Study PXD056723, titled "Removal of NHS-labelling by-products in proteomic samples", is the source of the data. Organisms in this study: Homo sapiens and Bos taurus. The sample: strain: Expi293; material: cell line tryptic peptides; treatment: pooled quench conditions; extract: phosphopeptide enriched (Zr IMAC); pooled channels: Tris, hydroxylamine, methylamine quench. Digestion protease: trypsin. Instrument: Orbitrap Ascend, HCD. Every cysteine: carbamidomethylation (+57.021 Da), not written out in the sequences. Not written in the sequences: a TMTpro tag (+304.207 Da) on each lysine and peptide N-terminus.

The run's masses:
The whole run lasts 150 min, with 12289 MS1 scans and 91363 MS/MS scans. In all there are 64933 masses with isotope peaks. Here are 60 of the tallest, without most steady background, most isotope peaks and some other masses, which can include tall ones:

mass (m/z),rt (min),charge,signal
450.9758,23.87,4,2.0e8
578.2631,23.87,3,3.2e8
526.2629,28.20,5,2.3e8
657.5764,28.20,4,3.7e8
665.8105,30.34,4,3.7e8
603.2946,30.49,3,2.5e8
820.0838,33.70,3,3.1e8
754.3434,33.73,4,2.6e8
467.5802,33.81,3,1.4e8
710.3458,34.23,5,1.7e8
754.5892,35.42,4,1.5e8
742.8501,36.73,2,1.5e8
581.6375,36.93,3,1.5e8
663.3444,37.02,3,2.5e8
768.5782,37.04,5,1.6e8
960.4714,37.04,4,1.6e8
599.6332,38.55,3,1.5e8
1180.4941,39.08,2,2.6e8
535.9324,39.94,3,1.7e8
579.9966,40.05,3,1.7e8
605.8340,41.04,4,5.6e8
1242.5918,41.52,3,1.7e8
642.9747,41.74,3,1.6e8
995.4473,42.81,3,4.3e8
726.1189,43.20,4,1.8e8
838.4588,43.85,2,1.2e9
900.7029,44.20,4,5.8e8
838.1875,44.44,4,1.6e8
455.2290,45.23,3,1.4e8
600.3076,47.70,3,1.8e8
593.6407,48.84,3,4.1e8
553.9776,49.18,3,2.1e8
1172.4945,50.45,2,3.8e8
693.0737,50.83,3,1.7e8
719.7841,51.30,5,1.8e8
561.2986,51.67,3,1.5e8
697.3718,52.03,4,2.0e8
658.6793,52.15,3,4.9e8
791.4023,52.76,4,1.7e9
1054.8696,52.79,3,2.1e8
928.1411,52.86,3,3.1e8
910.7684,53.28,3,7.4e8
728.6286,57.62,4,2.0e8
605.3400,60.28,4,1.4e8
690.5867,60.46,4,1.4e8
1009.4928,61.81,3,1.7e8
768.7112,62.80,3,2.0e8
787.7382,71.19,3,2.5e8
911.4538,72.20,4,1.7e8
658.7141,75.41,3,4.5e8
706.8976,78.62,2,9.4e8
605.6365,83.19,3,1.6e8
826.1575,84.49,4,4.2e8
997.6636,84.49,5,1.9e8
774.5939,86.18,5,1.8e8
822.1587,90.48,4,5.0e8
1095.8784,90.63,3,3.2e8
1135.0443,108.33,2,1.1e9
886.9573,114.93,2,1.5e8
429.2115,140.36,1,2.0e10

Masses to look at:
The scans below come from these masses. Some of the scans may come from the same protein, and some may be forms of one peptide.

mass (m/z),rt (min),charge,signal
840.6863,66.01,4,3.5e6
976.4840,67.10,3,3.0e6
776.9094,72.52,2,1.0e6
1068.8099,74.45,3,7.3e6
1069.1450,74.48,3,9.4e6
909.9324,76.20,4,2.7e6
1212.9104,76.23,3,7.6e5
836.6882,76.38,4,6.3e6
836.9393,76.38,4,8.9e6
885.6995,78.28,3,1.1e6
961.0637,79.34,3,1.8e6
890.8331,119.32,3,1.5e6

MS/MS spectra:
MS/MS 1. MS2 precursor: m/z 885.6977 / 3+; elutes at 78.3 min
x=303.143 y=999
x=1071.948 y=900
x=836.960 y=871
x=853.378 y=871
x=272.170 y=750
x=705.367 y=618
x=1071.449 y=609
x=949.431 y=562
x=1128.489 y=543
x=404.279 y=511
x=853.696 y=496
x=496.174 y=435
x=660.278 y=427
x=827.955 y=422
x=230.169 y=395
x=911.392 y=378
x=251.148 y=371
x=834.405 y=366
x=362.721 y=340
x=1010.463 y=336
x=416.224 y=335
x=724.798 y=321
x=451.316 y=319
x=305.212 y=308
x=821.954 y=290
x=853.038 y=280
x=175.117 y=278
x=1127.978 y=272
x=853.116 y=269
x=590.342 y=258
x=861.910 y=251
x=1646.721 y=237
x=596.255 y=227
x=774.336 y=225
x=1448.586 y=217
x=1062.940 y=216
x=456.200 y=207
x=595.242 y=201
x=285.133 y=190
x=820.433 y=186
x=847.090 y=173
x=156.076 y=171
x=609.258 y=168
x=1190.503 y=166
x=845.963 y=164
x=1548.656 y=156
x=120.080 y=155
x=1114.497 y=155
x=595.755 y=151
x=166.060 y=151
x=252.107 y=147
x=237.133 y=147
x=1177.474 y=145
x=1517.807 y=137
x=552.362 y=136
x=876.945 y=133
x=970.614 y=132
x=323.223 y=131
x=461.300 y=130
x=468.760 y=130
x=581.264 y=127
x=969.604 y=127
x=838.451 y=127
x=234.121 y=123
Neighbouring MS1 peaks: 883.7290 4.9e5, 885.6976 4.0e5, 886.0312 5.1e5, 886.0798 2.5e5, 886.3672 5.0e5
Best hit: VGEDEDGS(ph)DEEVVHNEDIHF 99%
From: E3 SUMO-protein ligase RanBP2 (RANBP2, P49792)
Peaks accounted for:
x=303.143 y=999 (y2)
x=1071.948 y=900 (b17-H3PO4(2+)+i)
x=836.960 y=871 (unknown)
x=853.378 y=871 (unknown)
x=272.170 y=750 (unknown)
x=705.367 y=618 (b4)
x=1071.449 y=609 (b17-H3PO4(2+))
x=949.431 y=562 (b6)
x=1128.489 y=543 (unknown)
x=404.279 y=511 (b1)
x=853.696 y=496 (unknown)
x=496.174 y=435 (HNED internal)
x=660.278 y=427 (unknown)
x=827.955 y=422 (unknown)
x=230.169 y=395 (unknown)
x=911.392 y=378 (y7)
x=251.148 y=371 (unknown)
x=834.405 y=366 (b5)
x=362.721 y=340 (unknown)
x=1010.463 y=336 (y8)
x=416.224 y=335 (y3)
x=724.798 y=321 (unknown)
x=451.316 y=319 (unknown)
x=305.212 y=308 (tag ion)
x=821.954 y=290 (unknown)
x=853.038 y=280 (parent-H3PO4(3+))
x=175.117 y=278 (unknown)
x=1127.978 y=272 (unknown)
x=853.116 y=269 (unknown)
x=590.342 y=258 (b3)
x=861.910 y=251 (unknown)
x=1646.721 y=237 (b13-H3PO4)
x=596.255 y=227 (unknown)
x=774.336 y=225 (y6)
x=1448.586 y=217 (b11-H3PO4)
x=1062.940 y=216 (unknown)
x=456.200 y=207 (y7(2+))
x=595.242 y=201 (unknown)
x=285.133 y=190 (y2-H2O)
x=820.433 y=186 (unknown)
x=847.090 y=173 (unknown)
x=156.076 y=171 (unknown)
x=609.258 y=168 (unknown)
x=1190.503 y=166 (b9-H3PO4)
x=845.963 y=164 (unknown)
x=1548.656 y=156 (unknown)
x=120.080 y=155 (imm(F))
x=1114.497 y=155 (unknown)
x=595.755 y=151 (unknown)
x=166.060 y=151 (unknown)
x=252.107 y=147 (unknown)
x=237.133 y=147 (unknown)
x=1177.474 y=145 (unknown)
x=1517.807 y=137 (unknown)
x=552.362 y=136 (unknown)
x=876.945 y=133 (unknown)
x=970.614 y=132 (unknown)
x=323.223 y=131 (unknown)
x=461.300 y=130 (b2)
x=468.760 y=130 (unknown)
x=581.264 y=127 (unknown)
x=969.604 y=127 (unknown)
x=838.451 y=127 (unknown)
x=234.121 y=123 (unknown)

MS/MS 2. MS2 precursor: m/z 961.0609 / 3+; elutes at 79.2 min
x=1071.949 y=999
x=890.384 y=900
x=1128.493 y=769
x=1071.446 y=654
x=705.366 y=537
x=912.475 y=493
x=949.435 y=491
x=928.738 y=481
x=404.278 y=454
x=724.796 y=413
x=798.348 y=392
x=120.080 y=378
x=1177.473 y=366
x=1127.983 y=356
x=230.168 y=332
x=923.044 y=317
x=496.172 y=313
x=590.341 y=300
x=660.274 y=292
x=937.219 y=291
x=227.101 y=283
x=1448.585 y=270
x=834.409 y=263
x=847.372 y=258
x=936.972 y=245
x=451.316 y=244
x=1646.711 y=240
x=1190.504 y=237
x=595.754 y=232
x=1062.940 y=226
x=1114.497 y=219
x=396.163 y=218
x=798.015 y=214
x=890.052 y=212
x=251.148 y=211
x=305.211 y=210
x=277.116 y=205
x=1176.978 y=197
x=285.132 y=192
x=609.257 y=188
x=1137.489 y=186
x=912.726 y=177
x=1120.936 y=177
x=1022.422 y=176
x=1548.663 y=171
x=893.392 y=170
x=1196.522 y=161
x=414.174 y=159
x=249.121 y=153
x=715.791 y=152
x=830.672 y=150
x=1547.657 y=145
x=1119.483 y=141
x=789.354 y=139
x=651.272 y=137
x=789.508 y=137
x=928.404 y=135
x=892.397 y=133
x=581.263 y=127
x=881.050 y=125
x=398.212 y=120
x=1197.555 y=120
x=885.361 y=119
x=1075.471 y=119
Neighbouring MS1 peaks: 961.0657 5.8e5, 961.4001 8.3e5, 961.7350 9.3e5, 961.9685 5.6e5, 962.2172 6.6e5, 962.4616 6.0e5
Relative to scan 1, the neutral mass is about 226.09 Da heavier. Shared peaks include that scan's b1, b3, b4, b5 and b6. Shifted by that mass: that scan's y7 to 1137.489 (y9 here).
Best hit: VGEDEDGS(ph)DEEVVHNEDIHFEP 99%
From: E3 SUMO-protein ligase RanBP2 (RANBP2, P49792)
Peaks accounted for:
x=1071.949 y=999 (b17-H3PO4(2+)+i)
x=890.384 y=900 (unknown)
x=1128.493 y=769 (b18-H3PO4(2+)+i)
x=1071.446 y=654 (b17-H3PO4(2+))
x=705.366 y=537 (b4)
x=912.475 y=493 (unknown)
x=949.435 y=491 (b6)
x=928.738 y=481 (unknown)
x=404.278 y=454 (b1)
x=724.796 y=413 (unknown)
x=798.348 y=392 (unknown)
x=120.080 y=378 (imm(F))
x=1177.473 y=366 (b18(2+)+i)
x=1127.983 y=356 (b18-H3PO4(2+))
x=230.168 y=332 (unknown)
x=923.044 y=317 (unknown)
x=496.172 y=313 (HNED internal)
x=590.341 y=300 (b3)
x=660.274 y=292 (unknown)
x=937.219 y=291 (unknown)
x=227.101 y=283 (y2-H2O)
x=1448.585 y=270 (b11-H3PO4)
x=834.409 y=263 (b5)
x=847.372 y=258 (unknown)
x=936.972 y=245 (unknown)
x=451.316 y=244 (unknown)
x=1646.711 y=240 (b13-H3PO4)
x=1190.504 y=237 (b9-H3PO4)
x=595.754 y=232 (unknown)
x=1062.940 y=226 (unknown)
x=1114.497 y=219 (unknown)
x=396.163 y=218 (HFE-H2O internal)
x=798.015 y=214 (unknown)
x=890.052 y=212 (unknown)
x=251.148 y=211 (unknown)
x=305.211 y=210 (tag ion)
x=277.116 y=205 (unknown)
x=1176.978 y=197 (b18(2+))
x=285.132 y=192 (unknown)
x=609.257 y=188 (unknown)
x=1137.489 y=186 (y9)
x=912.726 y=177 (unknown)
x=1120.936 y=177 (unknown)
x=1022.422 y=176 (unknown)
x=1548.663 y=171 (b12-H3PO4+i)
x=893.392 y=170 (unknown)
x=1196.522 y=161 (b19-H3PO4(2+))
x=414.174 y=159 (HFE internal)
x=249.121 y=153 (unknown)
x=715.791 y=152 (unknown)
x=830.672 y=150 (unknown)
x=1547.657 y=145 (b12-H3PO4)
x=1119.483 y=141 (y9-H2O)
x=789.354 y=139 (unknown)
x=651.272 y=137 (unknown)
x=789.508 y=137 (unknown)
x=928.404 y=135 (parent-H3PO4(3+))
x=892.397 y=133 (b14-H3PO4(2+))
x=581.263 y=127 (unknown)
x=881.050 y=125 (unknown)
x=398.212 y=120 (IHF internal)
x=1197.555 y=120 (unknown)
x=885.361 y=119 (unknown)
x=1075.471 y=119 (b8-H3PO4)

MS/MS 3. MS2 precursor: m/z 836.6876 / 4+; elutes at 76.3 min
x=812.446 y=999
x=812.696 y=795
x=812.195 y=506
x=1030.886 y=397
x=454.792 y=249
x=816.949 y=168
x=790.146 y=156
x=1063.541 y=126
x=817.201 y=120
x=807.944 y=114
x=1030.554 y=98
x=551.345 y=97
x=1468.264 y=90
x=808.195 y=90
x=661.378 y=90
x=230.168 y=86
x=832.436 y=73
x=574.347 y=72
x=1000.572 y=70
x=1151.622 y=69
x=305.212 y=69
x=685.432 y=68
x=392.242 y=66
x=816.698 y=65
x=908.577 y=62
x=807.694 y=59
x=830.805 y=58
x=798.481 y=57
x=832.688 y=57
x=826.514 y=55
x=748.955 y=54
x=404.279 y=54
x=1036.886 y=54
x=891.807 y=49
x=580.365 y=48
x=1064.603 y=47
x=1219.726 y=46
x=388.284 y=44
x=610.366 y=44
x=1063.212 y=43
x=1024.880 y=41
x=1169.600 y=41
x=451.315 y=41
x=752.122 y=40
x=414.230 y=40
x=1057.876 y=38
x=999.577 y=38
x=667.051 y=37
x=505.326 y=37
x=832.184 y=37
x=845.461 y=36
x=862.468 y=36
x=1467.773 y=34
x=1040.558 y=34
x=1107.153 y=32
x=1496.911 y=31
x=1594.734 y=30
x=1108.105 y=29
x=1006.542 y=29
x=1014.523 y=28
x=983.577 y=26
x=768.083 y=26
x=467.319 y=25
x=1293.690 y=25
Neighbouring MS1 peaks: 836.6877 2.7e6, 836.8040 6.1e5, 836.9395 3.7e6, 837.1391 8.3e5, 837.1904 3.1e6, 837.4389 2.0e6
Best hit: SIS(ph)SPSVSSETMDKPVDLSTRK 45%; or SISS(ph)PSVSSETMDKPVDLSTRK 45%
From: E3 SUMO-protein ligase RanBP2 (RANBP2, P49792)
Peaks accounted for (first sequence):
x=812.446 y=999 (parent-H3PO4(4+)+i)
x=812.696 y=795 (parent-H3PO4(4+)+2i)
x=812.195 y=506 (parent-H3PO4(4+))
x=1030.886 y=397 (unknown)
x=454.792 y=249 (y5(2+))
x=816.949 y=168 (unknown)
x=790.146 y=156 (unknown)
x=1063.541 y=126 (unknown)
x=817.201 y=120 (unknown)
x=807.944 y=114 (unknown)
x=1030.554 y=98 (unknown)
x=551.345 y=97 (y9(3+))
x=1468.264 y=90 (unknown)
x=808.195 y=90 (unknown)
x=661.378 y=90 (b4-H3PO4)
x=230.168 y=86 (unknown)
x=832.436 y=73 (parent-NH3(4+))
x=574.347 y=72 (b3-H3PO4)
x=1000.572 y=70 (unknown)
x=1151.622 y=69 (y15(2+))
x=305.212 y=69 (tag ion)
x=685.432 y=68 (unknown)
x=392.242 y=66 (b1)
x=816.698 y=65 (unknown)
x=908.577 y=62 (y5)
x=807.694 y=59 (unknown)
x=830.805 y=58 (unknown)
x=798.481 y=57 (unknown)
x=832.688 y=57 (parent-NH3(4+)+i)
x=826.514 y=55 (y9(2+))
x=748.955 y=54 (unknown)
x=404.279 y=54 (unknown)
x=1036.886 y=54 (unknown)
x=891.807 y=49 (unknown)
x=580.365 y=48 (unknown)
x=1064.603 y=47 (unknown)
x=1219.726 y=46 (y8)
x=388.284 y=44 (unknown)
x=610.366 y=44 (y8(2+))
x=1063.212 y=43 (unknown)
x=1024.880 y=41 (unknown)
x=1169.600 y=41 (b17-H3PO4(2+))
x=451.315 y=41 (y1)
x=752.122 y=40 (unknown)
x=414.230 y=40 (unknown)
x=1057.876 y=38 (unknown)
x=999.577 y=38 (unknown)
x=667.051 y=37 (y12(3+))
x=505.326 y=37 (b2)
x=832.184 y=37 (parent-H2O(4+))
x=845.461 y=36 (b6-H3PO4)
x=862.468 y=36 (y18(3+))
x=1467.773 y=34 (unknown)
x=1040.558 y=34 (unknown)
x=1107.153 y=32 (unknown)
x=1496.911 y=31 (unknown)
x=1594.734 y=30 (b13-H3PO4)
x=1108.105 y=29 (y14(2+))
x=1006.542 y=29 (unknown)
x=1014.523 y=28 (unknown)
x=983.577 y=26 (unknown)
x=768.083 y=26 (y15(3+))
x=467.319 y=25 (unknown)
x=1293.690 y=25 (unknown)

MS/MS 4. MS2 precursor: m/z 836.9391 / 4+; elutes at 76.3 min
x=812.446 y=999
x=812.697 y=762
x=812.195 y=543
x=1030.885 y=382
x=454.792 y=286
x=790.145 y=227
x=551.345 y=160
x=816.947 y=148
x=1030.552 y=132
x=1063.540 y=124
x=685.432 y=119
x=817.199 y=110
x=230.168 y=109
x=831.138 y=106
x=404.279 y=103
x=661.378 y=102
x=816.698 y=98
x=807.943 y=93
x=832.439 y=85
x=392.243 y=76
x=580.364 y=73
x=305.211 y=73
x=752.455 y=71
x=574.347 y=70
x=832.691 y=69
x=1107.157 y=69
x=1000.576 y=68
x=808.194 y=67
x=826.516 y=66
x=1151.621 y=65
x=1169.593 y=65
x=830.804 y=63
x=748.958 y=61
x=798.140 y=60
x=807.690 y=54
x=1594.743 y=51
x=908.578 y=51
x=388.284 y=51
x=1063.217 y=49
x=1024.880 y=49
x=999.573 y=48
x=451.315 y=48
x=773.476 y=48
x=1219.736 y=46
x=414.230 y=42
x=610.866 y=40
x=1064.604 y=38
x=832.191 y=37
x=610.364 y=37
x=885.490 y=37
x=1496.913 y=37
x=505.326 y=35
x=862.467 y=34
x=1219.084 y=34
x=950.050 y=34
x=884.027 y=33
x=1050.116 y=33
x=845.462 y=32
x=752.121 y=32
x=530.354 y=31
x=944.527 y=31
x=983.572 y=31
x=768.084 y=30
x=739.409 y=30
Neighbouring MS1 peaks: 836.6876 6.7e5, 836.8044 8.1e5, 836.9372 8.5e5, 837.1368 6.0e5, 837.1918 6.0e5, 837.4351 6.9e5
Best hit: SISS(ph)PSVSSETMDKPVDLSTRK via the M+1 peak 50%; or SIS(ph)SPSVSSETMDKPVDLSTRK via the M+1 peak 45%
From: E3 SUMO-protein ligase RanBP2 (RANBP2, P49792)
Peaks accounted for (first sequence):
x=812.446 y=999 (parent-H3PO4(4+)+i)
x=812.697 y=762 (parent-H3PO4(4+)+2i)
x=812.195 y=543 (parent-H3PO4(4+))
x=1030.885 y=382 (unknown)
x=454.792 y=286 (y5(2+))
x=790.145 y=227 (unknown)
x=551.345 y=160 (y9(3+))
x=816.947 y=148 (unknown)
x=1030.552 y=132 (unknown)
x=1063.540 y=124 (unknown)
x=685.432 y=119 (unknown)
x=817.199 y=110 (unknown)
x=230.168 y=109 (unknown)
x=831.138 y=106 (unknown)
x=404.279 y=103 (unknown)
x=661.378 y=102 (b4-H3PO4)
x=816.698 y=98 (unknown)
x=807.943 y=93 (unknown)
x=832.439 y=85 (parent-NH3(4+))
x=392.243 y=76 (b1)
x=580.364 y=73 (unknown)
x=305.211 y=73 (tag ion)
x=752.455 y=71 (unknown)
x=574.347 y=70 (b3-H2O)
x=832.691 y=69 (parent-NH3(4+)+i)
x=1107.157 y=69 (unknown)
x=1000.576 y=68 (unknown)
x=808.194 y=67 (unknown)
x=826.516 y=66 (y9(2+))
x=1151.621 y=65 (y15(2+))
x=1169.593 y=65 (b17-H3PO4(2+))
x=830.804 y=63 (unknown)
x=748.958 y=61 (unknown)
x=798.140 y=60 (unknown)
x=807.690 y=54 (unknown)
x=1594.743 y=51 (b13-H3PO4)
x=908.578 y=51 (y5)
x=388.284 y=51 (unknown)
x=1063.217 y=49 (unknown)
x=1024.880 y=49 (unknown)
x=999.573 y=48 (unknown)
x=451.315 y=48 (y1)
x=773.476 y=48 (unknown)
x=1219.736 y=46 (unknown)
x=414.230 y=42 (unknown)
x=610.866 y=40 (y8(2+)+i)
x=1064.604 y=38 (unknown)
x=832.191 y=37 (parent-H2O(4+))
x=610.364 y=37 (y8(2+))
x=885.490 y=37 (unknown)
x=1496.913 y=37 (unknown)
x=505.326 y=35 (b2)
x=862.467 y=34 (y18(3+))
x=1219.084 y=34 (unknown)
x=950.050 y=34 (unknown)
x=884.027 y=33 (y10(2+))
x=1050.116 y=33 (unknown)
x=845.462 y=32 (b6-H3PO4)
x=752.121 y=32 (unknown)
x=530.354 y=31 (unknown)
x=944.527 y=31 (b7-H3PO4)
x=983.572 y=31 (unknown)
x=768.084 y=30 (y15(3+))
x=739.409 y=30 (unknown)

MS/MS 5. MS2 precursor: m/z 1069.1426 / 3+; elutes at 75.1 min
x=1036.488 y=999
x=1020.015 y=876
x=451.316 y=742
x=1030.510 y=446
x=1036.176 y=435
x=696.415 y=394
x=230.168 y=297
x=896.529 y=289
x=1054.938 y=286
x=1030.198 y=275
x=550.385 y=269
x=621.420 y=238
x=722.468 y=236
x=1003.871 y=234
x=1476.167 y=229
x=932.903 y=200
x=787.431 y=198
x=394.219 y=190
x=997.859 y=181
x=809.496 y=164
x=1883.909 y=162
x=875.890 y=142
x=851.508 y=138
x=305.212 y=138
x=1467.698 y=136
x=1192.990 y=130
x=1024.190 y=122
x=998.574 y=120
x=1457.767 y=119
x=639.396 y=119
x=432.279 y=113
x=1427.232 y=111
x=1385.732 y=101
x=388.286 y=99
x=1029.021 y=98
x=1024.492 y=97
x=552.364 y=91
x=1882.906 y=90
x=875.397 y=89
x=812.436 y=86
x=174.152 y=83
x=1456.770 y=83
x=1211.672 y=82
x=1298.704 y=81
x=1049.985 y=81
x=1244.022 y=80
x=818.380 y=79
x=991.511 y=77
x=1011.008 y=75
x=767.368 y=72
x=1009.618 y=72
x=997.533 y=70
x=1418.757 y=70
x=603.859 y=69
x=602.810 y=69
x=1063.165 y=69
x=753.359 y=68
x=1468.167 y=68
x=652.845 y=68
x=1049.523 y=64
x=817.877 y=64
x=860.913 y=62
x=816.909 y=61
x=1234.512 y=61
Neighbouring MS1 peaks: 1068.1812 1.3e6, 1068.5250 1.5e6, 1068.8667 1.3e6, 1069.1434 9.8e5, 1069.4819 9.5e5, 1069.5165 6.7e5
Best hit: NRPDYVS(ph)EEEEDDEDFETAVK via the M+1 peak 98%
From: E3 SUMO-protein ligase RanBP2 (RANBP2, P49792)
Peaks accounted for:
x=1036.488 y=999 (unknown)
x=1020.015 y=876 (unknown)
x=451.316 y=742 (y1)
x=1030.510 y=446 (unknown)
x=1036.176 y=435 (unknown)
x=696.415 y=394 (unknown)
x=230.168 y=297 (unknown)
x=896.529 y=289 (unknown)
x=1054.938 y=286 (b15-H3PO4(2+))
x=1030.198 y=275 (unknown)
x=550.385 y=269 (y2)
x=621.420 y=238 (y3)
x=722.468 y=236 (y4)
x=1003.871 y=234 (unknown)
x=1476.167 y=229 (unknown)
x=932.903 y=200 (b13-H3PO4(2+))
x=787.431 y=198 (b4)
x=394.219 y=190 (b4(2+))
x=997.859 y=181 (unknown)
x=809.496 y=164 (unknown)
x=1883.909 y=162 (unknown)
x=875.890 y=142 (unknown)
x=851.508 y=138 (y5)
x=305.212 y=138 (tag ion)
x=1467.698 y=136 (unknown)
x=1192.990 y=130 (b17-H3PO4(2+))
x=1024.190 y=122 (unknown)
x=998.574 y=120 (y6)
x=1457.767 y=119 (unknown)
x=639.396 y=119 (unknown)
x=432.279 y=113 (unknown)
x=1427.232 y=111 (unknown)
x=1385.732 y=101 (unknown)
x=388.286 y=99 (unknown)
x=1029.021 y=98 (unknown)
x=1024.492 y=97 (unknown)
x=552.364 y=91 (unknown)
x=1882.906 y=90 (unknown)
x=875.397 y=89 (b12-H3PO4(2+))
x=812.436 y=86 (unknown)
x=174.152 y=83 (unknown)
x=1456.770 y=83 (unknown)
x=1211.672 y=82 (unknown)
x=1298.704 y=81 (unknown)
x=1049.985 y=81 (unknown)
x=1244.022 y=80 (unknown)
x=818.380 y=79 (b11-H3PO4(2+)+i)
x=991.511 y=77 (unknown)
x=1011.008 y=75 (unknown)
x=767.368 y=72 (unknown)
x=1009.618 y=72 (unknown)
x=997.533 y=70 (unknown)
x=1418.757 y=70 (unknown)
x=603.859 y=69 (unknown)
x=602.810 y=69 (unknown)
x=1063.165 y=69 (unknown)
x=753.359 y=68 (b10-H3PO4(2+))
x=1468.167 y=68 (unknown)
x=652.845 y=68 (unknown)
x=1049.523 y=64 (unknown)
x=817.877 y=64 (b11-H3PO4(2+))
x=860.913 y=62 (unknown)
x=816.909 y=61 (unknown)
x=1234.512 y=61 (unknown)

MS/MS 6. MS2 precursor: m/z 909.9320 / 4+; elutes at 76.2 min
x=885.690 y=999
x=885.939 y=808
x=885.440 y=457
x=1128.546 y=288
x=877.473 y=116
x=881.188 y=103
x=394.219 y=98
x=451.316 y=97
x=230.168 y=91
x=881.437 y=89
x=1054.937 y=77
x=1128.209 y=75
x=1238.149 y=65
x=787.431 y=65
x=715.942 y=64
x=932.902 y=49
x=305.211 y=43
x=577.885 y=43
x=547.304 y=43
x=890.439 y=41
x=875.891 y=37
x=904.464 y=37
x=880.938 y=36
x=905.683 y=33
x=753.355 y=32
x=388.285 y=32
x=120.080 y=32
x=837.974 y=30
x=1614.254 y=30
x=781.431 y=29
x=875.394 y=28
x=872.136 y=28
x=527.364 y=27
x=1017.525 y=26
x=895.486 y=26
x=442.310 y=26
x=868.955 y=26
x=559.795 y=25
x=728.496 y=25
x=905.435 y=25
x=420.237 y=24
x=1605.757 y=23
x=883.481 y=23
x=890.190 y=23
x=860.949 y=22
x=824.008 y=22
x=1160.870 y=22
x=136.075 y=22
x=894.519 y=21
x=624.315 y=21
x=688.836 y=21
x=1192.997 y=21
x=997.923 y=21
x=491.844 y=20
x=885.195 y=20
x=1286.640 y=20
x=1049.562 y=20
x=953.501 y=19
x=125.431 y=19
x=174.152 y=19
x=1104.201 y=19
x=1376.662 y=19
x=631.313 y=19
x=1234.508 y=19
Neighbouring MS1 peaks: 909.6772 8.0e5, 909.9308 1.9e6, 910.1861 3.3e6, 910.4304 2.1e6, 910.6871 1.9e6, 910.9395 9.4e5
Best hit: NRPDYVS(ph)EEEEDDEDFETAVKK 99%
From: E3 SUMO-protein ligase RanBP2 (RANBP2, P49792)
Peaks accounted for:
x=885.690 y=999 (parent-H3PO4(4+)+i)
x=885.939 y=808 (parent-H3PO4(4+)+2i)
x=885.440 y=457 (parent-H3PO4(4+))
x=1128.546 y=288 (unknown)
x=877.473 y=116 (unknown)
x=881.188 y=103 (unknown)
x=394.219 y=98 (b4(2+))
x=451.316 y=97 (y1)
x=230.168 y=91 (unknown)
x=881.437 y=89 (unknown)
x=1054.937 y=77 (b15-H3PO4(2+))
x=1128.209 y=75 (unknown)
x=1238.149 y=65 (unknown)
x=787.431 y=65 (b4)
x=715.942 y=64 (y7(2+))
x=932.902 y=49 (b13-H3PO4(2+))
x=305.211 y=43 (tag ion)
x=577.885 y=43 (y5(2+))
x=547.304 y=43 (unknown)
x=890.439 y=41 (unknown)
x=875.891 y=37 (b12-H3PO4(2+)+i)
x=904.464 y=37 (unknown)
x=880.938 y=36 (unknown)
x=905.683 y=33 (parent-NH3(4+))
x=753.355 y=32 (b10-H3PO4(2+))
x=388.285 y=32 (unknown)
x=120.080 y=32 (imm(F))
x=837.974 y=30 (y9(2+))
x=1614.254 y=30 (unknown)
x=781.431 y=29 (unknown)
x=875.394 y=28 (b12-H3PO4(2+))
x=872.136 y=28 (unknown)
x=527.364 y=27 (y4(2+))
x=1017.525 y=26 (y12(2+))
x=895.486 y=26 (y10(2+))
x=442.310 y=26 (y2(2+))
x=868.955 y=26 (unknown)
x=559.795 y=25 (b7-H3PO4(2+))
x=728.496 y=25 (unknown)
x=905.435 y=25 (parent-H2O(4+))
x=420.237 y=24 (unknown)
x=1605.757 y=23 (unknown)
x=883.481 y=23 (unknown)
x=890.190 y=23 (unknown)
x=860.949 y=22 (unknown)
x=824.008 y=22 (unknown)
x=1160.870 y=22 (unknown)
x=136.075 y=22 (imm(Y))
x=894.519 y=21 (unknown)
x=624.315 y=21 (b8-H3PO4(2+))
x=688.836 y=21 (b9-H3PO4(2+))
x=1192.997 y=21 (b17-H3PO4(2+))
x=997.923 y=21 (unknown)
x=491.844 y=20 (y3(2+))
x=885.195 y=20 (unknown)
x=1286.640 y=20 (unknown)
x=1049.562 y=20 (b6)
x=953.501 y=19 (unknown)
x=125.431 y=19 (unknown)
x=174.152 y=19 (unknown)
x=1104.201 y=19 (unknown)
x=1376.662 y=19 (b9-H3PO4)
x=631.313 y=19 (unknown)
x=1234.508 y=19 (unknown)

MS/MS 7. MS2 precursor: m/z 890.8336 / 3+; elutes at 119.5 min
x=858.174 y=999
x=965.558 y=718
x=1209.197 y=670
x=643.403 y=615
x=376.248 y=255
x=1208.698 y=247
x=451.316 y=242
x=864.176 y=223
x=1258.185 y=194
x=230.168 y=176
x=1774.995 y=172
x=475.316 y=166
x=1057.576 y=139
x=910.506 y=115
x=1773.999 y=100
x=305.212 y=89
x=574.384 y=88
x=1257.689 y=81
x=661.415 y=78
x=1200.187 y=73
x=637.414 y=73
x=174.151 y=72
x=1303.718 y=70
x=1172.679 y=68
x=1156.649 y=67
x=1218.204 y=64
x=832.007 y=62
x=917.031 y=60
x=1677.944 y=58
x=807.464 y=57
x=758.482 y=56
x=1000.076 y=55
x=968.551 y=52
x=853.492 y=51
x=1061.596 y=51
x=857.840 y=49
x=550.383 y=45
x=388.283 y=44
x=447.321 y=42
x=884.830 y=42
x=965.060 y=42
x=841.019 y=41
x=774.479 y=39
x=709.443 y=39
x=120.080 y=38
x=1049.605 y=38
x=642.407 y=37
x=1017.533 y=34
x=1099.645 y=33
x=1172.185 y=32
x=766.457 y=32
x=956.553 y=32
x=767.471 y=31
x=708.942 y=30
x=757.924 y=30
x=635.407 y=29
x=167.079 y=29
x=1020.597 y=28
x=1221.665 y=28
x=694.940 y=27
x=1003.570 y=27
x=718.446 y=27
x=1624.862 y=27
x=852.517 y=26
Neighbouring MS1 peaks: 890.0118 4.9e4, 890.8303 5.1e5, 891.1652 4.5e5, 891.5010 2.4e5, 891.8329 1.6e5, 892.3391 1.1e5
Best hit: AVVS(ph)PPKFVFGSESVK 99%
From: E3 SUMO-protein ligase RanBP2 (RANBP2, P49792) (or a close relative)
Peaks accounted for:
x=858.174 y=999 (parent-H3PO4(3+))
x=965.558 y=718 (y12(2+))
x=1209.197 y=670 (unknown)
x=643.403 y=615 (b4-H3PO4)
x=376.248 y=255 (b1)
x=1208.698 y=247 (unknown)
x=451.316 y=242 (y1)
x=864.176 y=223 (unknown)
x=1258.185 y=194 (unknown)
x=230.168 y=176 (unknown)
x=1774.995 y=172 (unknown)
x=475.316 y=166 (b2)
x=1057.576 y=139 (y7)
x=910.506 y=115 (y6)
x=1773.999 y=100 (unknown)
x=305.212 y=89 (tag ion)
x=574.384 y=88 (b3)
x=1257.689 y=81 (unknown)
x=661.415 y=78 (unknown)
x=1200.187 y=73 (unknown)
x=637.414 y=73 (y3)
x=174.151 y=72 (unknown)
x=1303.718 y=70 (y9)
x=1172.679 y=68 (unknown)
x=1156.649 y=67 (y8)
x=1218.204 y=64 (unknown)
x=832.007 y=62 (b10-H3PO4(2+))
x=917.031 y=60 (y11(2+))
x=1677.944 y=58 (unknown)
x=807.464 y=57 (b9(2+))
x=758.482 y=56 (b9-H3PO4(2+))
x=1000.076 y=55 (y13-H3PO4(2+))
x=968.551 y=52 (b13-H3PO4(2+))
x=853.492 y=51 (y5)
x=1061.596 y=51 (b15-H3PO4(2+))
x=857.840 y=49 (unknown)
x=550.383 y=45 (y2)
x=388.283 y=44 (unknown)
x=447.321 y=42 (a2)
x=884.830 y=42 (parent-H2O(3+))
x=965.060 y=42 (unknown)
x=841.019 y=41 (unknown)
x=774.479 y=39 (PPKF internal)
x=709.443 y=39 (b8-H3PO4(2+)+i)
x=120.080 y=38 (imm(F))
x=1049.605 y=38 (y14-H3PO4(2+))
x=642.407 y=37 (unknown)
x=1017.533 y=34 (b13(2+))
x=1099.645 y=33 (unknown)
x=1172.185 y=32 (unknown)
x=766.457 y=32 (y4)
x=956.553 y=32 (y12-H2O(2+))
x=767.471 y=31 (unknown)
x=708.942 y=30 (b8-H3PO4(2+))
x=757.924 y=30 (b8(2+))
x=635.407 y=29 (b7-H3PO4(2+))
x=167.079 y=29 (unknown)
x=1020.597 y=28 (unknown)
x=1221.665 y=28 (unknown)
x=694.940 y=27 (unknown)
x=1003.570 y=27 (unknown)
x=718.446 y=27 (unknown)
x=1624.862 y=27 (unknown)
x=852.517 y=26 (unknown)

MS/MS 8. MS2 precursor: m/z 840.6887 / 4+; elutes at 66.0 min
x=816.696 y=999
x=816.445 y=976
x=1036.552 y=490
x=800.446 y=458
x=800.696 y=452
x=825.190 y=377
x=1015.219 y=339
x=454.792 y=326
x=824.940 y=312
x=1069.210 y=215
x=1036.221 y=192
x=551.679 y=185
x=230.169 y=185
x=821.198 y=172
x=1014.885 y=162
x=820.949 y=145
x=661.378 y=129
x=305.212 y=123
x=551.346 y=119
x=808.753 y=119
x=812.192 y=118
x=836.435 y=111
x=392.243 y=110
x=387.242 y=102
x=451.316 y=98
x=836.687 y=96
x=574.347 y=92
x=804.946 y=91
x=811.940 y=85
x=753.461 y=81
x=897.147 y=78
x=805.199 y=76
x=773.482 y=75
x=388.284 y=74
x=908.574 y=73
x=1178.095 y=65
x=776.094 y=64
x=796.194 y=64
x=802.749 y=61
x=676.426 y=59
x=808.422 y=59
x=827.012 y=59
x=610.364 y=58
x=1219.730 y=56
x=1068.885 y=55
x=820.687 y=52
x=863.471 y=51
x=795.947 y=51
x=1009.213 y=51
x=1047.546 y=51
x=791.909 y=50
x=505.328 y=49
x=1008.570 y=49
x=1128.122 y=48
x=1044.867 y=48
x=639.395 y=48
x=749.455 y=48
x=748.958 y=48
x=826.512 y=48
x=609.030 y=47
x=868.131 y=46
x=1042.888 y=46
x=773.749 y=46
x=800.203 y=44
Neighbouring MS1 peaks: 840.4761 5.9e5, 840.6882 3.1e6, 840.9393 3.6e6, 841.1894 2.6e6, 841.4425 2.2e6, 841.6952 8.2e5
Best hit: SISS(ph)PSVSSETM(ox)DKPVDLSTRK 30%; or SIS(ph)SPSVSSETM(ox)DKPVDLSTRK 25%; or SISSPSVS(ph)SETM(ox)DKPVDLSTRK 15%; or SISSPSVSS(ph)ETM(ox)DKPVDLSTRK 10%; or none of these 20%
From: E3 SUMO-protein ligase RanBP2 (RANBP2, P49792)
Peaks accounted for (first sequence):
x=816.696 y=999 (unknown)
x=816.445 y=976 (unknown)
x=1036.552 y=490 (unknown)
x=800.446 y=458 (unknown)
x=800.696 y=452 (unknown)
x=825.190 y=377 (unknown)
x=1015.219 y=339 (unknown)
x=454.792 y=326 (y5(2+))
x=824.940 y=312 (unknown)
x=1069.210 y=215 (unknown)
x=1036.221 y=192 (unknown)
x=551.679 y=185 (y9(3+)+i)
x=230.169 y=185 (unknown)
x=821.198 y=172 (unknown)
x=1014.885 y=162 (unknown)
x=820.949 y=145 (unknown)
x=661.378 y=129 (b4-H3PO4)
x=305.212 y=123 (tag ion)
x=551.346 y=119 (y9(3+))
x=808.753 y=119 (unknown)
x=812.192 y=118 (unknown)
x=836.435 y=111 (parent-NH3(4+))
x=392.243 y=110 (b1)
x=387.242 y=102 (unknown)
x=451.316 y=98 (y1)
x=836.687 y=96 (parent-NH3(4+)+i)
x=574.347 y=92 (b3-H2O)
x=804.946 y=91 (unknown)
x=811.940 y=85 (unknown)
x=753.461 y=81 (unknown)
x=897.147 y=78 (unknown)
x=805.199 y=76 (unknown)
x=773.482 y=75 (unknown)
x=388.284 y=74 (unknown)
x=908.574 y=73 (y5)
x=1178.095 y=65 (unknown)
x=776.094 y=64 (unknown)
x=796.194 y=64 (unknown)
x=802.749 y=61 (unknown)
x=676.426 y=59 (unknown)
x=808.422 y=59 (unknown)
x=827.012 y=59 (y9(2+)+i)
x=610.364 y=58 (y8(2+))
x=1219.730 y=56 (y8)
x=1068.885 y=55 (unknown)
x=820.687 y=52 (unknown)
x=863.471 y=51 (unknown)
x=795.947 y=51 (unknown)
x=1009.213 y=51 (unknown)
x=1047.546 y=51 (unknown)
x=791.909 y=50 (unknown)
x=505.328 y=49 (b2)
x=1008.570 y=49 (unknown)
x=1128.122 y=48 (unknown)
x=1044.867 y=48 (unknown)
x=639.395 y=48 (unknown)
x=749.455 y=48 (unknown)
x=748.958 y=48 (unknown)
x=826.512 y=48 (y9(2+))
x=609.030 y=47 (unknown)
x=868.131 y=46 (unknown)
x=1042.888 y=46 (unknown)
x=773.749 y=46 (unknown)
x=800.203 y=44 (unknown)

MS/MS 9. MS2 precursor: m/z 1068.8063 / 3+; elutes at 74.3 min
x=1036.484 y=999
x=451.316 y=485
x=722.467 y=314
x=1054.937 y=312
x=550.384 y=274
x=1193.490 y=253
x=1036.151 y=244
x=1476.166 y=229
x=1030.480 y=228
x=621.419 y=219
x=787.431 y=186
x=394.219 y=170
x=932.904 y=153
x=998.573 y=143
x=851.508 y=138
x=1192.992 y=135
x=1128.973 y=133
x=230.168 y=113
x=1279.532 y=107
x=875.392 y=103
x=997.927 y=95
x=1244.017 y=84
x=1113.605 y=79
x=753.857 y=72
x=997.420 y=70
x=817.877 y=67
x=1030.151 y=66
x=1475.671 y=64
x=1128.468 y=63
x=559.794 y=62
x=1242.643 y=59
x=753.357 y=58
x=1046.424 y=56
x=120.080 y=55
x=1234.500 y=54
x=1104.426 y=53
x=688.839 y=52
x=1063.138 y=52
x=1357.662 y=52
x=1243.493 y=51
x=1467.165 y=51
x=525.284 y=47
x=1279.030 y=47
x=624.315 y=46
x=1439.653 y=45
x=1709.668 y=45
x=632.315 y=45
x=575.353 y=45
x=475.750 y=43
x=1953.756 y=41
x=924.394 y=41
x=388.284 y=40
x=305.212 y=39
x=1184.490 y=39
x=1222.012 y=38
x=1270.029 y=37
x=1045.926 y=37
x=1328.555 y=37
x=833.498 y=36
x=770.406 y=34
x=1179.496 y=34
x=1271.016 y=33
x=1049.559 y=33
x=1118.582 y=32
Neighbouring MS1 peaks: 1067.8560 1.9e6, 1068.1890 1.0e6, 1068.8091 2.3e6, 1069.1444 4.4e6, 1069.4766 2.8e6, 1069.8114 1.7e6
Against scan 6, the neutral mass is about 432.30 Da lighter. Shared peaks include that scan's b4, b4(2+), b6 and y1.
Best hit: NRPDYVS(ph)EEEEDDEDFETAVK 99%
From: E3 SUMO-protein ligase RanBP2 (RANBP2, P49792)
Peaks accounted for:
x=1036.484 y=999 (unknown)
x=451.316 y=485 (y1)
x=722.467 y=314 (y4)
x=1054.937 y=312 (b15-H3PO4(2+))
x=550.384 y=274 (y2)
x=1193.490 y=253 (b17-H3PO4(2+)+i)
x=1036.151 y=244 (parent-H3PO4(3+))
x=1476.166 y=229 (unknown)
x=1030.480 y=228 (unknown)
x=621.419 y=219 (y3)
x=787.431 y=186 (b4)
x=394.219 y=170 (b4(2+))
x=932.904 y=153 (b13-H3PO4(2+))
x=998.573 y=143 (y6)
x=851.508 y=138 (y5)
x=1192.992 y=135 (b17-H3PO4(2+))
x=1128.973 y=133 (b16-H3PO4(2+)+i)
x=230.168 y=113 (unknown)
x=1279.532 y=107 (b19-H3PO4(2+)+i)
x=875.392 y=103 (b12-H3PO4(2+))
x=997.927 y=95 (b14-H3PO4(2+)+i)
x=1244.017 y=84 (unknown)
x=1113.605 y=79 (y7)
x=753.857 y=72 (b10-H3PO4(2+)+i)
x=997.420 y=70 (b14-H3PO4(2+))
x=817.877 y=67 (b11-H3PO4(2+))
x=1030.151 y=66 (unknown)
x=1475.671 y=64 (unknown)
x=1128.468 y=63 (b16-H3PO4(2+))
x=559.794 y=62 (b7-H3PO4(2+))
x=1242.643 y=59 (y8)
x=753.357 y=58 (b10-H3PO4(2+))
x=1046.424 y=56 (unknown)
x=120.080 y=55 (imm(F))
x=1234.500 y=54 (unknown)
x=1104.426 y=53 (unknown)
x=688.839 y=52 (b9-H3PO4(2+))
x=1063.138 y=52 (parent-NH3(3+))
x=1357.662 y=52 (y9)
x=1243.493 y=51 (unknown)
x=1467.165 y=51 (unknown)
x=525.284 y=47 (b6(2+))
x=1279.030 y=47 (b19-H3PO4(2+))
x=624.315 y=46 (b8-H3PO4(2+))
x=1439.653 y=45 (unknown)
x=1709.668 y=45 (unknown)
x=632.315 y=45 (unknown)
x=575.353 y=45 (b2)
x=475.750 y=43 (b5(2+))
x=1953.756 y=41 (unknown)
x=924.394 y=41 (unknown)
x=388.284 y=40 (unknown)
x=305.212 y=39 (tag ion)
x=1184.490 y=39 (unknown)
x=1222.012 y=38 (unknown)
x=1270.029 y=37 (unknown)
x=1045.926 y=37 (unknown)
x=1328.555 y=37 (b20-H3PO4(2+))
x=833.498 y=36 (y5-H2O)
x=770.406 y=34 (b4-NH3)
x=1179.496 y=34 (unknown)
x=1271.016 y=33 (unknown)
x=1049.559 y=33 (b6)
x=1118.582 y=32 (b7-H3PO4)

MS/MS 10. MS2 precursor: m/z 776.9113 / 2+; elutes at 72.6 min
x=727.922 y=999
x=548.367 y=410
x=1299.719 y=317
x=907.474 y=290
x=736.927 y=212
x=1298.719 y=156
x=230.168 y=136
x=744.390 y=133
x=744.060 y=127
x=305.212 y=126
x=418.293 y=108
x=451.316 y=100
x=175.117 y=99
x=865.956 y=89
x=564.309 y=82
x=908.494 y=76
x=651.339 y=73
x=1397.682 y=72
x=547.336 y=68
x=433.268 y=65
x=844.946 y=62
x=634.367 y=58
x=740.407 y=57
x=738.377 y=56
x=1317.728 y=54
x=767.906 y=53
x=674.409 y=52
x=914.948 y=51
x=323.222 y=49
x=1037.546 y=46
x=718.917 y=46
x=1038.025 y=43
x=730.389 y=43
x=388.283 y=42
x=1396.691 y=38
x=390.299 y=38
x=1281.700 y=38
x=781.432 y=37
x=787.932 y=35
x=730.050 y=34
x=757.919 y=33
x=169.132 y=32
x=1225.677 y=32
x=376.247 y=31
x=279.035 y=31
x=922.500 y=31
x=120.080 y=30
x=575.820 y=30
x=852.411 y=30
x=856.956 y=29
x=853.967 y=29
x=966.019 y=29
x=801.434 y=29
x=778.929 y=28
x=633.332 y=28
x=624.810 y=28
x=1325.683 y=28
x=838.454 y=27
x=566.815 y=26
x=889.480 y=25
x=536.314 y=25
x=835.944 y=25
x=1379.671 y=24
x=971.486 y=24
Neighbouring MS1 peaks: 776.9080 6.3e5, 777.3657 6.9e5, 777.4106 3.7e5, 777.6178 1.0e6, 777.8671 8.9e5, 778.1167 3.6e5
Best hit: IESFGS(ph)PK 99%
From: E3 SUMO-protein ligase RanBP2 (RANBP2, P49792)
Peaks accounted for:
x=727.922 y=999 (parent-H3PO4(2+))
x=548.367 y=410 (y2)
x=1299.719 y=317 (unknown)
x=907.474 y=290 (b6-H3PO4)
x=736.927 y=212 (unknown)
x=1298.719 y=156 (unknown)
x=230.168 y=136 (unknown)
x=744.390 y=133 (unknown)
x=744.060 y=127 (unknown)
x=305.212 y=126 (tag ion)
x=418.293 y=108 (b1)
x=451.316 y=100 (y1)
x=175.117 y=99 (unknown)
x=865.956 y=89 (unknown)
x=564.309 y=82 (unknown)
x=908.494 y=76 (unknown)
x=651.339 y=73 (unknown)
x=1397.682 y=72 (unknown)
x=547.336 y=68 (b2)
x=433.268 y=65 (unknown)
x=844.946 y=62 (unknown)
x=634.367 y=58 (b3)
x=740.407 y=57 (unknown)
x=738.377 y=56 (unknown)
x=1317.728 y=54 (unknown)
x=767.906 y=53 (parent-H2O(2+))
x=674.409 y=52 (y4-H3PO4)
x=914.948 y=51 (unknown)
x=323.222 y=49 (unknown)
x=1037.546 y=46 (y7-H3PO4)
x=718.917 y=46 (unknown)
x=1038.025 y=43 (unknown)
x=730.389 y=43 (unknown)
x=388.283 y=42 (unknown)
x=1396.691 y=38 (unknown)
x=390.299 y=38 (a1)
x=1281.700 y=38 (unknown)
x=781.432 y=37 (b4)
x=787.932 y=35 (unknown)
x=730.050 y=34 (unknown)
x=757.919 y=33 (unknown)
x=169.132 y=32 (unknown)
x=1225.677 y=32 (unknown)
x=376.247 y=31 (unknown)
x=279.035 y=31 (unknown)
x=922.500 y=31 (unknown)
x=120.080 y=30 (imm(F))
x=575.820 y=30 (unknown)
x=852.411 y=30 (unknown)
x=856.956 y=29 (unknown)
x=853.967 y=29 (unknown)
x=966.019 y=29 (unknown)
x=801.434 y=29 (unknown)
x=778.929 y=28 (unknown)
x=633.332 y=28 (unknown)
x=624.810 y=28 (unknown)
x=1325.683 y=28 (unknown)
x=838.454 y=27 (b5)
x=566.815 y=26 (unknown)
x=889.480 y=25 (unknown)
x=536.314 y=25 (unknown)
x=835.944 y=25 (unknown)
x=1379.671 y=24 (unknown)
x=971.486 y=24 (unknown)

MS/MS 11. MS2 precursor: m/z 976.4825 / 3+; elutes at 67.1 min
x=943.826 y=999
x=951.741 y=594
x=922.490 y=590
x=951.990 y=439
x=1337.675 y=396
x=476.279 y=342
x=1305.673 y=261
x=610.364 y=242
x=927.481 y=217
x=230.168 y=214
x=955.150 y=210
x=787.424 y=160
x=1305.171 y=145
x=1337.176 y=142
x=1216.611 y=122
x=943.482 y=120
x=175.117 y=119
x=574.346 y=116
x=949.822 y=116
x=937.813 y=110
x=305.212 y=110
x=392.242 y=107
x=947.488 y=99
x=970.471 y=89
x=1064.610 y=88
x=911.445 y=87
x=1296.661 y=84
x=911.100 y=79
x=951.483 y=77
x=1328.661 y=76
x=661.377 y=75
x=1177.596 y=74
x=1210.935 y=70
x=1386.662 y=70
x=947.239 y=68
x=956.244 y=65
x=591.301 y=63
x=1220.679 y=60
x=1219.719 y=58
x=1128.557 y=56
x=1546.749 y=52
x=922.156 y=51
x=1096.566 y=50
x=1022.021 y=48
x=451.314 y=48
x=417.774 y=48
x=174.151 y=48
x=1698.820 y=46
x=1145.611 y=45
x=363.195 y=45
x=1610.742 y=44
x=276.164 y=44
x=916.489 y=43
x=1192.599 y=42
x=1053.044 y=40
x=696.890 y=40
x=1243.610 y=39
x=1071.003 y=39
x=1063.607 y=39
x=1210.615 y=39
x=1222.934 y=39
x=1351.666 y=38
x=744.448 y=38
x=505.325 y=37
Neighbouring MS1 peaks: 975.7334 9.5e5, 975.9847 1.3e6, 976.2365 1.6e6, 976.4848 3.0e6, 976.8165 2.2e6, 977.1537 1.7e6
Best hit: SIS(ph)SPSVSSETM(ox)DKPVDLSTR 80%; or SISS(ph)PSVSSETM(ox)DKPVDLSTR 15%
From: E3 SUMO-protein ligase RanBP2 (RANBP2, P49792)
Peaks accounted for (first sequence):
x=943.826 y=999 (parent-H3PO4(3+))
x=951.741 y=594 (unknown)
x=922.490 y=590 (unknown)
x=951.990 y=439 (unknown)
x=1337.675 y=396 (unknown)
x=476.279 y=342 (y4)
x=1305.673 y=261 (unknown)
x=610.364 y=242 (y8(2+))
x=927.481 y=217 (unknown)
x=230.168 y=214 (unknown)
x=955.150 y=210 (parent-CH4SO(3+))
x=787.424 y=160 (y7)
x=1305.171 y=145 (unknown)
x=1337.176 y=142 (unknown)
x=1216.611 y=122 (unknown)
x=943.482 y=120 (unknown)
x=175.117 y=119 (y1)
x=574.346 y=116 (b3-H3PO4)
x=949.822 y=116 (unknown)
x=937.813 y=110 (unknown)
x=305.212 y=110 (tag ion)
x=392.242 y=107 (b1)
x=947.488 y=99 (unknown)
x=970.471 y=89 (parent-H2O(3+))
x=1064.610 y=88 (unknown)
x=911.445 y=87 (unknown)
x=1296.661 y=84 (unknown)
x=911.100 y=79 (unknown)
x=951.483 y=77 (unknown)
x=1328.661 y=76 (unknown)
x=661.377 y=75 (b4-H3PO4)
x=1177.596 y=74 (b17-H3PO4(2+))
x=1210.935 y=70 (unknown)
x=1386.662 y=70 (unknown)
x=947.239 y=68 (unknown)
x=956.244 y=65 (unknown)
x=591.301 y=63 (y5)
x=1220.679 y=60 (unknown)
x=1219.719 y=58 (y8)
x=1128.557 y=56 (y18(2+))
x=1546.749 y=52 (unknown)
x=922.156 y=51 (unknown)
x=1096.566 y=50 (y18-CH4SO(2+))
x=1022.021 y=48 (b14-H3PO4(2+))
x=451.314 y=48 (unknown)
x=417.774 y=48 (unknown)
x=174.151 y=48 (unknown)
x=1698.820 y=46 (unknown)
x=1145.611 y=45 (unknown)
x=363.195 y=45 (y3)
x=1610.742 y=44 (b13-H3PO4)
x=276.164 y=44 (y2)
x=916.489 y=43 (unknown)
x=1192.599 y=42 (unknown)
x=1053.044 y=40 (unknown)
x=696.890 y=40 (unknown)
x=1243.610 y=39 (unknown)
x=1071.003 y=39 (b14(2+))
x=1063.607 y=39 (unknown)
x=1210.615 y=39 (unknown)
x=1222.934 y=39 (unknown)
x=1351.666 y=38 (unknown)
x=744.448 y=38 (DKPV internal)
x=505.325 y=37 (b2)

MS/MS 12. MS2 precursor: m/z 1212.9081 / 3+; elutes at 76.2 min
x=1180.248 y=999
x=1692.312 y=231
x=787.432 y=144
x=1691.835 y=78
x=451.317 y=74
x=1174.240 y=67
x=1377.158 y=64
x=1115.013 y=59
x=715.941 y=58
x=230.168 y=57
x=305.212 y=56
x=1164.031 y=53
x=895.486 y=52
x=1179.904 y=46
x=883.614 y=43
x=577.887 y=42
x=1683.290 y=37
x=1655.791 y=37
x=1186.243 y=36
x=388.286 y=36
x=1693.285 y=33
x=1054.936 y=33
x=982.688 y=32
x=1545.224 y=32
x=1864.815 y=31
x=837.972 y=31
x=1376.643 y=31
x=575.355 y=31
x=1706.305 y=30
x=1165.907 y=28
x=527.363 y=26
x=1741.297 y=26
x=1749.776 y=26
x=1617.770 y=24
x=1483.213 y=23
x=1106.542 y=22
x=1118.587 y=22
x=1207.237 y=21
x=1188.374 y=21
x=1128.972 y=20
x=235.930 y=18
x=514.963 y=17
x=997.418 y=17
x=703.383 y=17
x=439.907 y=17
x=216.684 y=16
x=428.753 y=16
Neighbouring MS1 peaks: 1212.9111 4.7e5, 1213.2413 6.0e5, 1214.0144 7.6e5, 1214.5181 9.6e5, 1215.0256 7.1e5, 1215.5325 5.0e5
The same neutral mass as scan 6, at another charge and at about the same time. Recurring here: scan 6's b4, y1, y4(2+), y5(2+), y7(2+), y9(2+) and y10(2+).
Best hit: NRPDYVS(ph)EEEEDDEDFETAVKK 99%
From: E3 SUMO-protein ligase RanBP2 (RANBP2, P49792)
Peaks accounted for:
x=1180.248 y=999 (parent-H3PO4(3+))
x=1692.312 y=231 (unknown)
x=787.432 y=144 (b4)
x=1691.835 y=78 (unknown)
x=451.317 y=74 (y1)
x=1174.240 y=67 (unknown)
x=1377.158 y=64 (unknown)
x=1115.013 y=59 (unknown)
x=715.941 y=58 (y7(2+))
x=230.168 y=57 (unknown)
x=305.212 y=56 (tag ion)
x=1164.031 y=53 (unknown)
x=895.486 y=52 (y10(2+))
x=1179.904 y=46 (unknown)
x=883.614 y=43 (y2)
x=577.887 y=42 (y5(2+))
x=1683.290 y=37 (unknown)
x=1655.791 y=37 (unknown)
x=1186.243 y=36 (unknown)
x=388.286 y=36 (unknown)
x=1693.285 y=33 (unknown)
x=1054.936 y=33 (b15-H3PO4(2+))
x=982.688 y=32 (y3)
x=1545.224 y=32 (unknown)
x=1864.815 y=31 (b13-H3PO4)
x=837.972 y=31 (y9(2+))
x=1376.643 y=31 (unknown)
x=575.355 y=31 (b2)
x=1706.305 y=30 (unknown)
x=1165.907 y=28 (unknown)
x=527.363 y=26 (y4(2+))
x=1741.297 y=26 (unknown)
x=1749.776 y=26 (b12-H3PO4)
x=1617.770 y=24 (unknown)
x=1483.213 y=23 (unknown)
x=1106.542 y=22 (unknown)
x=1118.587 y=22 (b7-H3PO4)
x=1207.237 y=21 (parent-NH3(3+))
x=1188.374 y=21 (unknown)
x=1128.972 y=20 (unknown)
x=235.930 y=18 (unknown)
x=514.963 y=17 (unknown)
x=997.418 y=17 (b14-H3PO4(2+))
x=703.383 y=17 (unknown)
x=439.907 y=17 (unknown)
x=216.684 y=16 (unknown)
x=428.753 y=16 (unknown)

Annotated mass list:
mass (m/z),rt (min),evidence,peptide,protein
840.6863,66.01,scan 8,SISS(ph)PSVSSETM(ox)DKPVDLSTRK (site uncertain),RANBP2
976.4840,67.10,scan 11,SIS(ph)SPSVSSETM(ox)DKPVDLSTR (site uncertain),RANBP2
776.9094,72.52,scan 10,IESFGS(ph)PK,RANBP2
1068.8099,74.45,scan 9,NRPDYVS(ph)EEEEDDEDFETAVK,RANBP2
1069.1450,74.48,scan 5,NRPDYVS(ph)EEEEDDEDFETAVK via the M+1 peak,RANBP2
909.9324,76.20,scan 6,NRPDYVS(ph)EEEEDDEDFETAVKK,RANBP2
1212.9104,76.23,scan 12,NRPDYVS(ph)EEEEDDEDFETAVKK,RANBP2
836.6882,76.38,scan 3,SIS(ph)SPSVSSETMDKPVDLSTRK (site uncertain),RANBP2
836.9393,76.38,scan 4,SISS(ph)PSVSSETMDKPVDLSTRK via the M+1 peak (site uncertain),RANBP2
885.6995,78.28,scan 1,VGEDEDGS(ph)DEEVVHNEDIHF,RANBP2
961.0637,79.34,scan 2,VGEDEDGS(ph)DEEVVHNEDIHFEP,RANBP2
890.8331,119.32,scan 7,AVVS(ph)PPKFVFGSESVK,RANBP2 (or a close relative)

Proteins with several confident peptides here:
- Scans 1, 2, 3, 4, 5, 6, 7, 8, 9, 10, 11 and 12: 8 peptides of E3 SUMO-protein ligase RanBP2 (RANBP2, P49792). These scans cover residues 2507-2522, 2662-2683, 2802-2823, 2893-2914 and 3202-3209 of its 3224 residues. 1 of the peptides could also come from a close relative.